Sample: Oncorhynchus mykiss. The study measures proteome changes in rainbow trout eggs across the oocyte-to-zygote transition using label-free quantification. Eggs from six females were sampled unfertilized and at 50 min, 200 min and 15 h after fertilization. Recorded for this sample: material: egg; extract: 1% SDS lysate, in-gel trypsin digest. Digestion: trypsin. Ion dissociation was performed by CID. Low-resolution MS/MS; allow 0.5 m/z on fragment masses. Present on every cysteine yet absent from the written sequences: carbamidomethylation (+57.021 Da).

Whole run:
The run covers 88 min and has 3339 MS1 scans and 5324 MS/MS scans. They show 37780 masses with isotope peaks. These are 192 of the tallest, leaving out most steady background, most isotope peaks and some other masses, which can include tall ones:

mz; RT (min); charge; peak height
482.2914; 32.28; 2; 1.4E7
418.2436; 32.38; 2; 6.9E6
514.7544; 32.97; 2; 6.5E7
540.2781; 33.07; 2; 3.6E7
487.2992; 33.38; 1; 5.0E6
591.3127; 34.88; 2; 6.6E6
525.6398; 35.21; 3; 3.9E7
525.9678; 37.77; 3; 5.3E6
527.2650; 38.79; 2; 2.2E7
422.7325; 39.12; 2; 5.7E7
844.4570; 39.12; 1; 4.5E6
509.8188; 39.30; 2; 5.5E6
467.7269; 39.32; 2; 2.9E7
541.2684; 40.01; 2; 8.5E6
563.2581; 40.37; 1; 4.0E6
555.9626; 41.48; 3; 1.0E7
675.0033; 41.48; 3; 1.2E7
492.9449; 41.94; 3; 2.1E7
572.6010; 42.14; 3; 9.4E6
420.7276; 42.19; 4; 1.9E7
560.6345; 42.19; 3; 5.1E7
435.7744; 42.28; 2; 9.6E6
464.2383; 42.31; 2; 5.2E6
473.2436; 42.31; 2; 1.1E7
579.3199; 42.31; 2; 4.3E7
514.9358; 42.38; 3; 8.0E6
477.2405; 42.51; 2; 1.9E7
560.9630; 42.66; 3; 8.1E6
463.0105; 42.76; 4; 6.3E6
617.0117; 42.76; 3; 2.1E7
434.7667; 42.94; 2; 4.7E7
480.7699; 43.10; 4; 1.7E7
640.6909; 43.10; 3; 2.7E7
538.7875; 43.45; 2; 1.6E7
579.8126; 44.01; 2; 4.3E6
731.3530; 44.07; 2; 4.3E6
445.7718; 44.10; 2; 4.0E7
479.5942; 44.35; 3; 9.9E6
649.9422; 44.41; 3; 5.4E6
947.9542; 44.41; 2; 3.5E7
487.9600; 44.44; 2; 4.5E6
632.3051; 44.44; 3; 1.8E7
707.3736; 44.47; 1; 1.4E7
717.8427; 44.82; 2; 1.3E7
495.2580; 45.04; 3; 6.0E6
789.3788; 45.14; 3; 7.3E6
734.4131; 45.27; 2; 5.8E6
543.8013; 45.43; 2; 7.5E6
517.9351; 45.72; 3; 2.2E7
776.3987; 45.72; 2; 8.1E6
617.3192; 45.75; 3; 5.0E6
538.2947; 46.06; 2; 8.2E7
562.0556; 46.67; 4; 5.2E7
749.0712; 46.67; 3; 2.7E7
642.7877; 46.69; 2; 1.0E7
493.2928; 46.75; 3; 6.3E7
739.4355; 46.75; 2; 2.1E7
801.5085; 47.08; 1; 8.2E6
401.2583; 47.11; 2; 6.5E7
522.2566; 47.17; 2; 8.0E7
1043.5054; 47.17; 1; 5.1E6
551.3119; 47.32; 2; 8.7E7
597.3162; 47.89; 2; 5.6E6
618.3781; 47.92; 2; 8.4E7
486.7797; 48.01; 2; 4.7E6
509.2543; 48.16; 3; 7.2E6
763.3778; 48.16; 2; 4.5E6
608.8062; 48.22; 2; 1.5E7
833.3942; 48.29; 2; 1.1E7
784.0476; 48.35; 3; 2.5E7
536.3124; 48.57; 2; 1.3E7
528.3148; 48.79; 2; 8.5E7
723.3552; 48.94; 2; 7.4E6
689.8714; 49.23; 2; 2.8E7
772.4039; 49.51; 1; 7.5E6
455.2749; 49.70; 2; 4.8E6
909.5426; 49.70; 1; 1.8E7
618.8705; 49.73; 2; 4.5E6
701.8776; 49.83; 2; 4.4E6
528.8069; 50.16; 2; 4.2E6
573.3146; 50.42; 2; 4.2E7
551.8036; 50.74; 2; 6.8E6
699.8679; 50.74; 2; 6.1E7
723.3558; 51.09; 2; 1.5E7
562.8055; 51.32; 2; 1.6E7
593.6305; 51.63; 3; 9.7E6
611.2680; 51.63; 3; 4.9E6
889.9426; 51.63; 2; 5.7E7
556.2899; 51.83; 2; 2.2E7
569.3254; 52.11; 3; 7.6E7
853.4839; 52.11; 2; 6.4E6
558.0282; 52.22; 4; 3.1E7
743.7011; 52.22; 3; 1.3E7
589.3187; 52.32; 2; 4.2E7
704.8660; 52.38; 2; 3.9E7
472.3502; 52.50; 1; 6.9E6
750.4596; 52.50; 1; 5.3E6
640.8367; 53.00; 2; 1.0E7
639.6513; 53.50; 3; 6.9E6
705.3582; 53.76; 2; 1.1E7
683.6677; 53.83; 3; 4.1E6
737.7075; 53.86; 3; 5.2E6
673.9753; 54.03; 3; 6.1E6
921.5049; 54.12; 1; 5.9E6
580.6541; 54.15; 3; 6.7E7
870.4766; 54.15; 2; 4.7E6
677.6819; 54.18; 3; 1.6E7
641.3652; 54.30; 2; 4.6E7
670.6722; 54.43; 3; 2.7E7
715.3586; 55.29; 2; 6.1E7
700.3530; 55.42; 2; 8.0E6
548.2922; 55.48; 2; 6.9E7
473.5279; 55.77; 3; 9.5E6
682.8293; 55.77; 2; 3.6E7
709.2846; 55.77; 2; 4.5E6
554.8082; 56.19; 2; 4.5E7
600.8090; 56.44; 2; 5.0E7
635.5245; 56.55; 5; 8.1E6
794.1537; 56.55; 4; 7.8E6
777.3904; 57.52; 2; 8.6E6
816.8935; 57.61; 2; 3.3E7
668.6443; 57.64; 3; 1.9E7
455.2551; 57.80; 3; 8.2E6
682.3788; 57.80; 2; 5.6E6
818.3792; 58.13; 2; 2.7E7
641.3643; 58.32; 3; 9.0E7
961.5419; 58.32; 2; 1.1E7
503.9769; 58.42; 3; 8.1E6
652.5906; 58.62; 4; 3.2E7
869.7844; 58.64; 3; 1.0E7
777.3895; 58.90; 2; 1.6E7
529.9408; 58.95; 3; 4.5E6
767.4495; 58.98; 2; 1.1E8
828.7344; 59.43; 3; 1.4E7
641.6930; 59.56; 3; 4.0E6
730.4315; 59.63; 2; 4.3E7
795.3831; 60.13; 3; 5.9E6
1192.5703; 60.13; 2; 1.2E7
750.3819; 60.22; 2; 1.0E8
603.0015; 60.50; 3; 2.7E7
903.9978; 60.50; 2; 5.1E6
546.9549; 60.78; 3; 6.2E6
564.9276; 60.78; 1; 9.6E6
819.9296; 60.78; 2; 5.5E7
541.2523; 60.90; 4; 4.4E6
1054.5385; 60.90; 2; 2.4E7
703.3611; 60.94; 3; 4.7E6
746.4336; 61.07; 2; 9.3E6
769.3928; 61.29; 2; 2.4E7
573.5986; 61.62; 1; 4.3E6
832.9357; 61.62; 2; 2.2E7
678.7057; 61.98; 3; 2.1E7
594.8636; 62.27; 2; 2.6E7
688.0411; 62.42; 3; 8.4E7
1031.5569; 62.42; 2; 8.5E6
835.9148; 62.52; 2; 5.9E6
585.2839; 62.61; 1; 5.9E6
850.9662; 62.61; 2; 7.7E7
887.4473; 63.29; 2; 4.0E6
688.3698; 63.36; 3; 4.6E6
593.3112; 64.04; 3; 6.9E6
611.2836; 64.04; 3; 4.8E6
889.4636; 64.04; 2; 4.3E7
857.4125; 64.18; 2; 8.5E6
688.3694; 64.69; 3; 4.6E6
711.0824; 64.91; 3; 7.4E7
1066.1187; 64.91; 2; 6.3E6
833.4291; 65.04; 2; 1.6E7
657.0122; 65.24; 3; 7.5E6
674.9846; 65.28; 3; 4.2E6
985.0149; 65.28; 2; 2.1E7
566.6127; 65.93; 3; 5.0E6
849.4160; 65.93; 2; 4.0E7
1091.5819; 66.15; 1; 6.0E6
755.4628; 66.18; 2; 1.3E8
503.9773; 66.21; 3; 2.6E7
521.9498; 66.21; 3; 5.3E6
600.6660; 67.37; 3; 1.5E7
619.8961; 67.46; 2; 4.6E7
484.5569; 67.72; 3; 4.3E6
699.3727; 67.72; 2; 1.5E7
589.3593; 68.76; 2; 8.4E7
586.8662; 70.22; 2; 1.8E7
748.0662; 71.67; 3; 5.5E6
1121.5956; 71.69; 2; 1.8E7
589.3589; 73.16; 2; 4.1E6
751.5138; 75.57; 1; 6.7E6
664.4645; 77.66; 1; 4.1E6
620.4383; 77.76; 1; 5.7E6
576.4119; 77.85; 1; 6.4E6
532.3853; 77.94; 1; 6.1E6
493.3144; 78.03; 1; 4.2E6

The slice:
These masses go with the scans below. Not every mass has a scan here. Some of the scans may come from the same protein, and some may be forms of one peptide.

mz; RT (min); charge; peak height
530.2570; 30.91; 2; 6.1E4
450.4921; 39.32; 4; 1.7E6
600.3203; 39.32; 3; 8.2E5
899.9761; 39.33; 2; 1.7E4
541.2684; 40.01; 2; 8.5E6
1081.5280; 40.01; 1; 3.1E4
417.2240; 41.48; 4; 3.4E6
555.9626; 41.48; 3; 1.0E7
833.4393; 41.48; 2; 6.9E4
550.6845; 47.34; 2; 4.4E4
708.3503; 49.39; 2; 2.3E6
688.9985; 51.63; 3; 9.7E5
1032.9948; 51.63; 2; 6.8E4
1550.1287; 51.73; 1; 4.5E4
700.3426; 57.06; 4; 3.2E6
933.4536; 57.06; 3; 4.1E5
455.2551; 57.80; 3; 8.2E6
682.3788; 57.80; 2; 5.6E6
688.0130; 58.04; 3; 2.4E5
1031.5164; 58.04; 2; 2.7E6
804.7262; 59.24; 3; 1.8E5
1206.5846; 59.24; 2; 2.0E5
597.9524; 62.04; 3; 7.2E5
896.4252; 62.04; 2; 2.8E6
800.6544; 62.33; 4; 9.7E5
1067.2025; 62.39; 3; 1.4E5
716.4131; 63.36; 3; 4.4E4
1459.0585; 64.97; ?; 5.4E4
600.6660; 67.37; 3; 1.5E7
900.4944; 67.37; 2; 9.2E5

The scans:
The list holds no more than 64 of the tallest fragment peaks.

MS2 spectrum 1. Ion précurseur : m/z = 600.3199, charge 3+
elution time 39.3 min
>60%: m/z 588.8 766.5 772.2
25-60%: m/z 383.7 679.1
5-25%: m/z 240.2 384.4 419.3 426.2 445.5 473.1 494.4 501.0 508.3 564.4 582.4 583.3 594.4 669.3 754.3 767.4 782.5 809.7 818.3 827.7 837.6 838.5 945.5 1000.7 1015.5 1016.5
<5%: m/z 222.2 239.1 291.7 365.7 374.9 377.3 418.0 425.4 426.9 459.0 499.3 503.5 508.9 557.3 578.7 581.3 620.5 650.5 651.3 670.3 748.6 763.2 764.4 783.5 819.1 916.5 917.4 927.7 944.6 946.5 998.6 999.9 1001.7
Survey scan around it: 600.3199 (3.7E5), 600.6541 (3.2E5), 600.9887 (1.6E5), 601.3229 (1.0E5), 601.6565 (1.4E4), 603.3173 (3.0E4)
Peak annotations: 445.5 (y4); 582.4 (y5 +H); 766.5 (y7 +PS); 383.7 (y7++); 837.6 (y8 +A); 419.3 (y8++); 1000.7 (y9 +Y); 501.0 (y9++); 650.5 (y12++ +VSL); 679.1 (y13++ +G); 772.2 (y15++ +GE); 222.2 (b4++); 564.4 (y5-H2O); 748.6 (y7-H2O); 240.2 (b2-NH3); 425.4 (b4-H2O); 426.2 (b4-NH3); 782.5 (b8-NH3); 1015.5 (b10-H2O); 818.3 (b16-H2O++); 583.3 (y5 isotope); 767.4 (y7 isotope); 783.5 (b8-NH3 isotope); 838.5 (y8 isotope); 1001.7 (y9 isotope)
Proposed peptides:
#1 QKGEGVSLYAPSHGLQK 99%

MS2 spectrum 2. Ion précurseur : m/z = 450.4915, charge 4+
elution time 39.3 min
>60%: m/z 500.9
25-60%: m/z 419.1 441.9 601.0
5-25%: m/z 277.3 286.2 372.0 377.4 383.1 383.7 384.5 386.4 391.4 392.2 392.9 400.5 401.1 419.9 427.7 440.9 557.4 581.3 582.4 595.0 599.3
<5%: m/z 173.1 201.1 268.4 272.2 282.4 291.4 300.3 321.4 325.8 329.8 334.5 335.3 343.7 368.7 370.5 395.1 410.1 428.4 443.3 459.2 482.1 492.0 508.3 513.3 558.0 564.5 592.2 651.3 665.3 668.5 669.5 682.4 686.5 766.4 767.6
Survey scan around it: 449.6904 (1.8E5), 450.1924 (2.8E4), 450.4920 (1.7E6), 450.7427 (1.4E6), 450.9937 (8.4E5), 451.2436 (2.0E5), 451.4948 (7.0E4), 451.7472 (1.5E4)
The same neutral mass as scan 1, at another charge and at about the same time. Recurring here: that scan's y7, y7++, y8++ and y9++.
Peak annotations: 766.4 (y7); 383.7 (y7++); 419.1 (y8++ +A); 500.9 (y9++ +Y); 372.0 (y10+++ +L); 601.0 (y11++ +S); 401.1 (y11+++); 599.3 (b6); 686.5 (b7 +S); 400.5 (b8++ +L); 651.3 (y6-H2O); 581.3 (b6-H2O); 286.2 (a3); 767.6 (y7 isotope)
Proposed peptides:
#1 QKGEGVSLYAPSHGLQK 99%

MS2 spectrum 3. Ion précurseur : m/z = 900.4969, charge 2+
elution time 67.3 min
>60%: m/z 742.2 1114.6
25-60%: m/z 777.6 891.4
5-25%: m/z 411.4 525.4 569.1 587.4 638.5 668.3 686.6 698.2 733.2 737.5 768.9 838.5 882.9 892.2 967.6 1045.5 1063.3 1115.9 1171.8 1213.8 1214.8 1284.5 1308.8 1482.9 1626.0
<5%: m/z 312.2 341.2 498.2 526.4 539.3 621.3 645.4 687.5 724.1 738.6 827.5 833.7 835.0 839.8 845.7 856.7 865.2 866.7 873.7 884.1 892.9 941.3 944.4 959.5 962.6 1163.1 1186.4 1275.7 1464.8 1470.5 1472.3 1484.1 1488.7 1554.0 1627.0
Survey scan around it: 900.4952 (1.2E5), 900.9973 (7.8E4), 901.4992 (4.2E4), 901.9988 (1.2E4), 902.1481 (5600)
Peak annotations: 312.2 (y2 +HR); 411.4 (y3 +V); 525.4 (y4 +N); 638.5 (y5 +L); 737.5 (y6 +V); 838.5 (y7 +T); 967.6 (y8 +E); 1114.6 (y9 +F); 1213.8 (y10 +V); 1482.9 (y13 +PTA); 742.2 (y13++); 1554.0 (y14 +A); 777.6 (y14++); 587.4 (b6); 686.6 (b7 +V); 833.7 (b8 +F); 962.6 (b9 +E); 1275.7 (b12 +TVL); 1626.0 (b15 +NVH); 1464.8 (y13-H2O); 733.2 (y13-H2O++); 498.2 (b5-H2O); 668.3 (b7-H2O); 1045.5 (b10-H2O); 891.4 (precursor-H2O++); 526.4 (y4 isotope); 687.5 (b7 isotope); 738.6 (y6 isotope); 1214.8 (y10 isotope); 1627.0 (b15 isotope)
Proposed peptides:
#1 VFAPTAVFETVLNVHR 99%

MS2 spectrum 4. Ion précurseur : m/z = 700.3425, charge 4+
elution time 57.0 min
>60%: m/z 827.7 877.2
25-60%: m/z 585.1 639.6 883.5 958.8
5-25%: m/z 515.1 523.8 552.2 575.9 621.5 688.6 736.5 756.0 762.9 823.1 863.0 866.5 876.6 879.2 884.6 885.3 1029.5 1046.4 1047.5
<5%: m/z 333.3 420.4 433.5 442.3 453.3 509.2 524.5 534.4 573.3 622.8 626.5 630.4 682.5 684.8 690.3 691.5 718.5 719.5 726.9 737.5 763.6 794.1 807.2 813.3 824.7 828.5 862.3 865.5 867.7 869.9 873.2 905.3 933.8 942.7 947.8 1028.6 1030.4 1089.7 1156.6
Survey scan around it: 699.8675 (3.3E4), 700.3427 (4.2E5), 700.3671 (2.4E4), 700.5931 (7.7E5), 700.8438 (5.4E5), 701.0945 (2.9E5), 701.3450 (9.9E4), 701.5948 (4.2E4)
Peak annotations: 333.3 (y2 +WK); 420.4 (y3 +S); 534.4 (y4 +N); 621.5 (y5 +S); 736.5 (y6 +D); 883.5 (y7 +F); 1046.4 (y8 +Y); 523.8 (y8++); 1089.7 (b11); 827.7 (b16++); 552.2 (b16+++); 877.2 (b17++ +V); 585.1 (b17+++); 958.8 (b18++ +Y); 639.6 (b18+++); 688.6 (b19+++ +F); 718.5 (y6-H2O); 865.5 (y7-H2O); 1028.6 (y8-H2O); 1029.5 (y8-NH3); 823.1 (b23+++ or y22-H2O+++); 879.2 (b24-H2O+++ or b24-NH3+++); 737.5 (y6 isotope); 884.6 (y7 isotope); 1030.4 (y8-NH3 isotope); 1047.5 (y8 isotope)
Proposed peptides:
#1 KGEGVSLYAPSHGLQEVYFDSNSWK 99%

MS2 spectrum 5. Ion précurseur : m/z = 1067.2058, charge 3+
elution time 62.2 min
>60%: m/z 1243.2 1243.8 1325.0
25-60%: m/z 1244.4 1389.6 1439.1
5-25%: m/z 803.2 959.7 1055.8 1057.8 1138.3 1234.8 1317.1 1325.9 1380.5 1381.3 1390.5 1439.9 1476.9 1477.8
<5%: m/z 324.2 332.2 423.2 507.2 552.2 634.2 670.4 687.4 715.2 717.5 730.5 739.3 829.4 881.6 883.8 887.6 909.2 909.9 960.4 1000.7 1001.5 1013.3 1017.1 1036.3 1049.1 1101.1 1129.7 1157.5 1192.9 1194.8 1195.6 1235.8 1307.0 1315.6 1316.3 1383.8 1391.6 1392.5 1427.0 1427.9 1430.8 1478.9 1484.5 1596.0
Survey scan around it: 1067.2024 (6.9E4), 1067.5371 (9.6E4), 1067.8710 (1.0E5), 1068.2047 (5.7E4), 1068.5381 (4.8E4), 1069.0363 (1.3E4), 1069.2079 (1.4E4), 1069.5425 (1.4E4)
Peak annotations: 717.5 (y7); 887.6 (y9 +AV); 1129.7 (y11 +EL); 1476.9 (y14 +PIH); 803.2 (y15++ +K); 1057.8 (y20++); 1194.8 (y22++ +NC); 1243.2 (y23++ +P); 1325.0 (y24++ +Y); 1389.6 (y25++ +E); 1439.1 (y26++ +V); 959.7 (y26+++); 324.2 (b2 +YC); 423.2 (b3 +V); 552.2 (b4 +E); 715.2 (b5 +Y); 1036.3 (b17++); 1380.5 (y25-H2O++ or y25-NH3++); 1477.8 (y14 isotope)
Proposed peptides:
#1 YCVEYPNCPAELVKPIHELAVQAVANSK 99%

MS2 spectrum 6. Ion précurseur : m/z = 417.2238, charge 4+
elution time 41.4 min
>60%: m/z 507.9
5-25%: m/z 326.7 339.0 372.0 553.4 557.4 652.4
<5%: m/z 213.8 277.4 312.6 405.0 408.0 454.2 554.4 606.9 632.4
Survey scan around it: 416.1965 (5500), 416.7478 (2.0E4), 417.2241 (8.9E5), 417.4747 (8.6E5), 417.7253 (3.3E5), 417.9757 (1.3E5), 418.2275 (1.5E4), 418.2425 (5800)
Peak annotations: 507.9 (y8++); 339.0 (y8+++); 372.0 (y9+++ +V); 606.9 (y10++ +V); 454.2 (b4); 553.4 (b5 +V); 652.4 (b6 +V); 326.7 (b6++); 557.4 (y9++ or y4-NH3); 554.4 (b5 isotope)
Proposed peptides:
#1 KDPIVVPDNNYVHR 90%

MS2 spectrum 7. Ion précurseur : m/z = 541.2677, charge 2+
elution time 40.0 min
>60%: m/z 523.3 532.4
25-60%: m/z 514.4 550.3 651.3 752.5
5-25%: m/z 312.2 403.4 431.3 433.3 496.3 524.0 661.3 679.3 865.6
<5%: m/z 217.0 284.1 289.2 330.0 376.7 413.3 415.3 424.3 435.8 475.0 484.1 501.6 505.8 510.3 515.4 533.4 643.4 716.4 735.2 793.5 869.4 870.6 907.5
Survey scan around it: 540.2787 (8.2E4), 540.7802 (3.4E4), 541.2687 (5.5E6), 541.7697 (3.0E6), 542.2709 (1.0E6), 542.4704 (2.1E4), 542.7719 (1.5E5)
Peak annotations: 289.2 (y2 +NR); 403.4 (y3 +N); 550.3 (y4 +F); 651.3 (y5 +T); 752.5 (y6 +T); 865.6 (y7 +L); 433.3 (y7++); 484.1 (y8++ +T); 217.0 (b2 +DT); 431.3 (b4 +LT); 679.3 (b6 +TF); 793.5 (b7 +N); 907.5 (b8 +N); 424.3 (y7-H2O++); 312.2 (b3-H2O); 413.3 (b4-H2O); 514.4 (b5-H2O); 661.3 (b6-H2O); 515.4 (b5-H2O isotope)
Proposed peptides:
#1 DTLTTFNNR 99%

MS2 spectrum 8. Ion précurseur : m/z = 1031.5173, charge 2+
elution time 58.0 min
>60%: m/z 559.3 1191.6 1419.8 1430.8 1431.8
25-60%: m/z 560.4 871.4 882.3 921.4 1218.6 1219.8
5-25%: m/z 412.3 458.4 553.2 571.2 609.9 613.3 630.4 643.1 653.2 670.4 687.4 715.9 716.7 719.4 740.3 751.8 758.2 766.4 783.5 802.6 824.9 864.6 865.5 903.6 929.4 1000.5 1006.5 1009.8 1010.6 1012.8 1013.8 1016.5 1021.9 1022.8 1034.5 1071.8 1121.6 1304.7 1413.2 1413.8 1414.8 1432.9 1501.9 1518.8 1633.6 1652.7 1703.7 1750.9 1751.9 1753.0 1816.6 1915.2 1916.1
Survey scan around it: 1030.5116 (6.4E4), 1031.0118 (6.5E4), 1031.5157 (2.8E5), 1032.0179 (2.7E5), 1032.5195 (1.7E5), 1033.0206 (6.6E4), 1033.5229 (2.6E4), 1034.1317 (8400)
Peak annotations: 458.4 (y4); 687.4 (y6 +ND); 802.6 (y7 +D); 1191.6 (y10 +YPE); 1304.7 (y11 +L); 653.2 (y11++); 1419.8 (y12 +D); 1518.8 (y13 +V); 1633.6 (y14 +D); 643.1 (b6); 758.2 (b7 +D); 871.4 (b8 +L); 1034.5 (b9 +Y); 1703.7 (b15); 1916.1 (b17 +IV); 670.4 (y6-NH3); 1501.9 (y13-NH3); 740.3 (b7-H2O); 1016.5 (b9-H2O); 1006.5 (a9)
Proposed peptides:
#1 ISDIDVDLYPEDNDVIVK 99%

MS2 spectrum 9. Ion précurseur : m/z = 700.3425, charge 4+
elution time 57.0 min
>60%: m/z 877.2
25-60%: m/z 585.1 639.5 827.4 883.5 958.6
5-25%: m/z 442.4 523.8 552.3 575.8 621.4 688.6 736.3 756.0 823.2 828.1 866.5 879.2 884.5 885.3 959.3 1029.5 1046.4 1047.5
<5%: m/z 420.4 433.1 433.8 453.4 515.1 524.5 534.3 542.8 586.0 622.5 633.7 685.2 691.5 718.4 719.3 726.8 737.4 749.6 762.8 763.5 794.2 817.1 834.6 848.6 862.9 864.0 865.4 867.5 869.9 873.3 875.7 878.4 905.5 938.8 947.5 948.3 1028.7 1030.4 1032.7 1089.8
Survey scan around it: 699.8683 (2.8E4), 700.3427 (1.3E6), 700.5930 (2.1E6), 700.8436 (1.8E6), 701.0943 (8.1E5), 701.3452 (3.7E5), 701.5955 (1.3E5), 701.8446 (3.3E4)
The same precursor as scan 4 and at about the same time. Recurring here: scan 4's b19+++, y3, y4, y5, y6, y7, y8 and y8++.
Peak annotations: 420.4 (y3 +SWK); 534.3 (y4 +N); 621.4 (y5 +S); 736.3 (y6 +D); 883.5 (y7 +F); 1046.4 (y8 +Y); 523.8 (y8++); 947.5 (y16++); 834.6 (b8); 827.4 (b16++); 552.3 (b16+++); 877.2 (b17++ +V); 585.1 (b17+++); 958.6 (b18++ +Y); 639.5 (b18+++); 688.6 (b19+++ +F); 756.0 (b21+++ +DS); 718.4 (y6-H2O); 719.3 (y6-NH3); 865.4 (y7-H2O); 1029.5 (y8-NH3); 622.5 (y5 isotope); 737.4 (y6 isotope); 884.5 (y7 isotope); 1030.4 (y8-NH3 isotope); 1047.5 (y8 isotope)
Proposed peptides:
#1 KGEGVSLYAPSHGLQEVYFDSNSWK 99%

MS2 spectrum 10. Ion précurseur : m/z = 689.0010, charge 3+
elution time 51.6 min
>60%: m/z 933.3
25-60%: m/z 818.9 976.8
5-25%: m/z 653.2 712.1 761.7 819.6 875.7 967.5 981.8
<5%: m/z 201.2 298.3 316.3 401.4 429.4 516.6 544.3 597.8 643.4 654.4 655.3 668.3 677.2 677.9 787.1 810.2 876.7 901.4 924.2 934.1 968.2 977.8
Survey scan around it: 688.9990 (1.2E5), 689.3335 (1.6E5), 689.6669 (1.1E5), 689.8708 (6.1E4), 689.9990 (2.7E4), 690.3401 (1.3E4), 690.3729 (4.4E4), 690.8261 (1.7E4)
Peak annotations: 597.8 (y10++); 712.1 (y12++ +DL); 761.7 (y13++ +V); 818.9 (y14++ +D); 875.7 (y15++ +I); 933.3 (y16++ +D); 976.8 (y17++ +S); 201.2 (b2 +IS); 316.3 (b3 +D); 544.3 (b5 +ID); 643.4 (b6 +V); 924.2 (y16-H2O++); 967.5 (y17-H2O++)
Proposed peptides:
#1 ISDIDVDLYTEDHGVM[Oxidation]VK 95%

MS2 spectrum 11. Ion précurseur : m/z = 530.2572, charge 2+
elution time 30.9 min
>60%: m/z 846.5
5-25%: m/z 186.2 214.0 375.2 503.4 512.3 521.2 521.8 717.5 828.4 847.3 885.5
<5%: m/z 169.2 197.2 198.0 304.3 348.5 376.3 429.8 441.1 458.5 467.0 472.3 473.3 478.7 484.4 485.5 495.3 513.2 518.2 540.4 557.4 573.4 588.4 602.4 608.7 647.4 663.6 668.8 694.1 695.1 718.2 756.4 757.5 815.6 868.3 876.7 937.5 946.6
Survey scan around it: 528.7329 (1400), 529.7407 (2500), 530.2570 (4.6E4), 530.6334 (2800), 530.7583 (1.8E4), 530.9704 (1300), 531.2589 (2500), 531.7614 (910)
Peak annotations: 304.3 (y2 +ER); 375.2 (y3 +A); 503.4 (y4 +Q); 602.4 (y5 +V); 717.5 (y6 +D); 846.5 (y7 +E); 214.0 (b2 +NV); 458.5 (b4 +ED); 557.4 (b5 +V); 885.5 (b8 +QAE); 485.5 (y4-H2O); 828.4 (y7-H2O); 197.2 (b2-NH3); 186.2 (a2); 521.2 (precursor-H2O++); 847.3 (y7 isotope)
Proposed peptides:
#1 NVEDVQAER 99%

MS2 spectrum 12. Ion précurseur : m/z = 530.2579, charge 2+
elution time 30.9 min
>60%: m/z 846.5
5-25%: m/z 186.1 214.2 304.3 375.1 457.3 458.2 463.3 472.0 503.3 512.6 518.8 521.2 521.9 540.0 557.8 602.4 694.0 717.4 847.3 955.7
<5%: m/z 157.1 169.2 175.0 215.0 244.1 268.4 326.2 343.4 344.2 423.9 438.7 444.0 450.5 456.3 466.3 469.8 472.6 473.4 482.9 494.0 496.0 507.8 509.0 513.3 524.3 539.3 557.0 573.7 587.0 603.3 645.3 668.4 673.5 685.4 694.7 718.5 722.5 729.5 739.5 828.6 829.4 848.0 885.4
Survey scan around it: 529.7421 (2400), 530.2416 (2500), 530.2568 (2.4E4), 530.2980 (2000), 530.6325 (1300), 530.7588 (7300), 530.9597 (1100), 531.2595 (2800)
The same precursor as scan 11 and at about the same time. Recurring here: scan 11's b4, b8, y2, y3, y4, y5, y6 and y7.
Peak annotations: 304.3 (y2 +ER); 375.1 (y3 +A); 503.3 (y4 +Q); 602.4 (y5 +V); 717.4 (y6 +D); 846.5 (y7 +E); 423.9 (y7++); 214.2 (b2 +NV); 458.2 (b4 +ED); 685.4 (b6 +VQ); 885.4 (b8 +AE); 326.2 (b3-NH3); 539.3 (b5-H2O); 186.1 (a2); 521.2 (precursor-H2O++); 603.3 (y5 isotope); 718.5 (y6 isotope)
Proposed peptides:
#1 NVEDVQAER 99%

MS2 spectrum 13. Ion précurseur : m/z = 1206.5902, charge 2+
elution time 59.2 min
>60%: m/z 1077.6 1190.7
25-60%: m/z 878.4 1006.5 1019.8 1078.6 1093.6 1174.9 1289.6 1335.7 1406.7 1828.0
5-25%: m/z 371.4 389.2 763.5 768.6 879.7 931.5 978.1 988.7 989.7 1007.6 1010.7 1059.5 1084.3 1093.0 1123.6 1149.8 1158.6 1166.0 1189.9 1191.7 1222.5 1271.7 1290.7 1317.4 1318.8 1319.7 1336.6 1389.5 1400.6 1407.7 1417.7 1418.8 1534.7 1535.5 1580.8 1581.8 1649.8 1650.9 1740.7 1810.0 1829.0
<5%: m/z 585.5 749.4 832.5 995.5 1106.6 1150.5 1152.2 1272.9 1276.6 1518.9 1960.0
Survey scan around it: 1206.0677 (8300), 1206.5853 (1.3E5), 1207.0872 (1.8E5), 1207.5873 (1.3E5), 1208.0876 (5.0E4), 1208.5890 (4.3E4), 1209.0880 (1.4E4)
Peak annotations: 389.2 (y3 +ELK); 763.5 (y6 +CTI); 878.4 (y7 +D); 1006.5 (y8 +Q); 1077.6 (y9 +A); 1190.7 (y10 +L); 1289.6 (y11 +V); 1417.7 (y12 +Q); 1580.8 (y13 +Y); 1740.7 (y14 +C); 1828.0 (y15 +S); 1019.8 (y17++ +PL); 1093.0 (y18++ +M[Oxidation]); 1150.5 (y19++ +N); 832.5 (b7); 995.5 (b8 +Y); 1123.6 (b9 +Q); 1222.5 (b10 +V); 1335.7 (b11 +L); 1406.7 (b12 +A); 1534.7 (b13 +Q); 1649.8 (b14 +D); 1059.5 (y9-H2O); 1271.7 (y11-H2O); 1400.6 (y12-NH3); 1106.6 (b9-NH3); 1389.5 (b12-NH3); 1007.6 (y8 isotope); 1078.6 (y9 isotope); 1191.7 (y10 isotope); 1272.9 (y11-H2O isotope); 1290.7 (y11 isotope); 1336.6 (b11 isotope); 1407.7 (b12 isotope); 1418.8 (y12 isotope); 1535.5 (b13 isotope); 1581.8 (y13 isotope); 1650.9 (b14 isotope); 1829.0 (y15 isotope)
Proposed peptides:
#1 INM[Oxidation]PLSCYQVLAQDCTIELK 99%

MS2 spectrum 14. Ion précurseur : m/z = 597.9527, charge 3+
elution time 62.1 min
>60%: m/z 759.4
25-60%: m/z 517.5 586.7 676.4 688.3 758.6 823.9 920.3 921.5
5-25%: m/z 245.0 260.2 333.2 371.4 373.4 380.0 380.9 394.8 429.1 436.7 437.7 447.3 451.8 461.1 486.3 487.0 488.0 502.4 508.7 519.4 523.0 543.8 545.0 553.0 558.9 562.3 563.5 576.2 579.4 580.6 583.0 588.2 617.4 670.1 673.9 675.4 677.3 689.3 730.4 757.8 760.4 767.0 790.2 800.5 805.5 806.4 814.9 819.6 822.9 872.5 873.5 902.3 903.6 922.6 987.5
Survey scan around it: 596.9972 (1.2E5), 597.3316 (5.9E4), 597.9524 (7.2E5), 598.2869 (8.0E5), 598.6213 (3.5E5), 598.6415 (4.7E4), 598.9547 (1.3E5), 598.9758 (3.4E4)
Peak annotations: 333.2 (y2 +WK); 447.3 (y3 +N); 562.3 (y4 +D); 676.4 (y5 +N); 805.5 (y6 +E); 920.3 (y7 +D); 461.1 (y7++); 517.5 (y8++ +L); 553.0 (y9++ +A); 588.2 (y10++ +A); 767.0 (y13++ +IIM); 260.2 (b2 +MQ); 373.4 (b3 +I); 486.3 (b4 +I); 617.4 (b5 +M); 688.3 (b6 +A); 759.4 (b7 +A); 872.5 (b8 +L); 436.7 (b8++); 987.5 (b9 +D); 558.9 (b10++ +E); 730.4 (b13++ +NDN); 579.4 (y10-H2O++); 371.4 (b7-H2O++); 677.3 (y5 isotope); 689.3 (b6 isotope); 760.4 (b7 isotope); 806.4 (y6 isotope)
Proposed peptides:
#1 MQIIMAALDENDNWK 99%

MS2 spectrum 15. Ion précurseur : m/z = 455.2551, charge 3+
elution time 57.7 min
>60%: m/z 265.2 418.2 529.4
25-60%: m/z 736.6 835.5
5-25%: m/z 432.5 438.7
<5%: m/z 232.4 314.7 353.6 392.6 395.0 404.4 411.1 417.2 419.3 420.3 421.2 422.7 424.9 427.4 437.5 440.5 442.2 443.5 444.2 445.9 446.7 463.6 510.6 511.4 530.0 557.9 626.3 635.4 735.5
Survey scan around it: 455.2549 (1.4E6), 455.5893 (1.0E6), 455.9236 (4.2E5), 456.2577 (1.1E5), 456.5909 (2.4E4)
Peak annotations: 432.5 (y4); 529.4 (y5 +P); 265.2 (y5++); 314.7 (y6++ +V); 437.5 (b3 +HWI); 736.6 (b6 +LDA); 835.5 (b7 +V); 418.2 (b7++); 511.4 (y5-H2O)
Proposed peptides:
#1 HWILDAVPSIGR 99%

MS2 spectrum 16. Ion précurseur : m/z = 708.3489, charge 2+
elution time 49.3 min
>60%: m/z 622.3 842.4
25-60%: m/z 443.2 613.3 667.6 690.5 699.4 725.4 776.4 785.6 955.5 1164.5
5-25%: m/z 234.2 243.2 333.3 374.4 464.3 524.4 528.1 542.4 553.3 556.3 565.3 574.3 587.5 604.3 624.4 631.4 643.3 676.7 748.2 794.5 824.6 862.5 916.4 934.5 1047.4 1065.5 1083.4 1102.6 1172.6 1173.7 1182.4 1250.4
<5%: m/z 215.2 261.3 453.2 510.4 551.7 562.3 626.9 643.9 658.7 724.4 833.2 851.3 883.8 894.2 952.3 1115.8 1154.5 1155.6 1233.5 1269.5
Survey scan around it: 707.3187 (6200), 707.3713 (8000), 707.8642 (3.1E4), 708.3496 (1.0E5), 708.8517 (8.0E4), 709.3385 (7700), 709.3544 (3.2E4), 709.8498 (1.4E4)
Peak annotations: 234.2 (y2 +SK); 333.3 (y3 +V); 464.3 (y4 +M); 565.3 (y5 +T); 622.3 (y6 +G); 785.6 (y7 +Y); 842.4 (y8 +G); 955.5 (y9 +L); 1102.6 (y10 +M[Oxidation]); 551.7 (y10++); 1173.7 (y11 +A); 587.5 (y11++); 643.9 (y12++ +L); 243.2 (b2 +EL); 574.3 (b5 +AM[Oxidation]L); 631.4 (b6 +G); 794.5 (b7 +Y); 851.3 (b8 +G); 952.3 (b9 +T); 1083.4 (b10 +M); 1182.4 (b11 +V); 1269.5 (b12 +S); 604.3 (y6-H2O); 824.6 (y8-H2O); 443.2 (b4-H2O); 556.3 (b5-H2O); 613.3 (b6-H2O); 776.4 (b7-H2O); 934.5 (b9-H2O); 1065.5 (b10-H2O); 1164.5 (b11-H2O); 215.2 (a2); 1154.5 (a11); 699.4 (precursor-H2O++)
Proposed peptides:
#1 ELAM[Oxidation]LGYGTMVSK 99%

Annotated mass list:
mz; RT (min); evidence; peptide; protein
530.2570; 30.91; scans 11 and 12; NVEDVQAER; a variant or close relative of vtg1
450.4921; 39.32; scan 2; QKGEGVSLYAPSHGLQK; a variant or close relative of vtg1
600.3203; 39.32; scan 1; QKGEGVSLYAPSHGLQK; a variant or close relative of vtg1
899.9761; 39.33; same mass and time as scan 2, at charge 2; QKGEGVSLYAPSHGLQK; a variant or close relative of vtg1
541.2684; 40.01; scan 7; DTLTTFNNR; a variant or close relative of vtg1
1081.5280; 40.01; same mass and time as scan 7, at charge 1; DTLTTFNNR; a variant or close relative of vtg1
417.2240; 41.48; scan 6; KDPIVVPDNNYVHR; a variant or close relative of vtg1
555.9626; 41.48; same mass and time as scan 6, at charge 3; KDPIVVPDNNYVHR; a variant or close relative of vtg1
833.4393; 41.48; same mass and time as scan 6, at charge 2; KDPIVVPDNNYVHR; a variant or close relative of vtg1
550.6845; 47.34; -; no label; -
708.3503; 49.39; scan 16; ELAM[Oxidation]LGYGTMVSK; a variant or close relative of vtg1
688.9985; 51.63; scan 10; ISDIDVDLYTEDHGVM[Oxidation]VK; a variant or close relative of vtg1
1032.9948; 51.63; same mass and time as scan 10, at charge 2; ISDIDVDLYTEDHGVM[Oxidation]VK; a variant or close relative of vtg1
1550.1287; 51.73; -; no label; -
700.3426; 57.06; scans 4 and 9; KGEGVSLYAPSHGLQEVYFDSNSWK; a variant or close relative of vtg1
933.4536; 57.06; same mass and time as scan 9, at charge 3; KGEGVSLYAPSHGLQEVYFDSNSWK; a variant or close relative of vtg1
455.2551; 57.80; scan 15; HWILDAVPSIGR; a variant or close relative of vtg1
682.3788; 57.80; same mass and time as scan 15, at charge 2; HWILDAVPSIGR; a variant or close relative of vtg1
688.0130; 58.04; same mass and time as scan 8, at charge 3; ISDIDVDLYPEDNDVIVK; a variant or close relative of vtg1
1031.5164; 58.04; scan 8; ISDIDVDLYPEDNDVIVK; a variant or close relative of vtg1
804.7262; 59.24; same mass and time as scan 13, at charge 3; INM[Oxidation]PLSCYQVLAQDCTIELK; a variant or close relative of vtg1
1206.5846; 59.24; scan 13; INM[Oxidation]PLSCYQVLAQDCTIELK; a variant or close relative of vtg1
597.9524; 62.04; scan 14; MQIIMAALDENDNWK; a variant or close relative of vtg1
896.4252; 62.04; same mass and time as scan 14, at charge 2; MQIIMAALDENDNWK; a variant or close relative of vtg1
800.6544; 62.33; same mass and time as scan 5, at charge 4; YCVEYPNCPAELVKPIHELAVQAVANSK; a variant or close relative of vtg1
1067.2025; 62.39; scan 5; YCVEYPNCPAELVKPIHELAVQAVANSK; a variant or close relative of vtg1
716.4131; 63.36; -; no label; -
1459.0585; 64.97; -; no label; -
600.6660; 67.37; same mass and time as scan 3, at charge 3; VFAPTAVFETVLNVHR; a variant or close relative of vtg1
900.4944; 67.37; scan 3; VFAPTAVFETVLNVHR; a variant or close relative of vtg1

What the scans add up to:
- Scans 1, 2, 3, 4, 5, 6, 7, 8, 9, 10, 11, 12, 13, 14, 15 and 16: 13 peptides of Vitellogenin (vtg1, Q92093) or of its close relatives.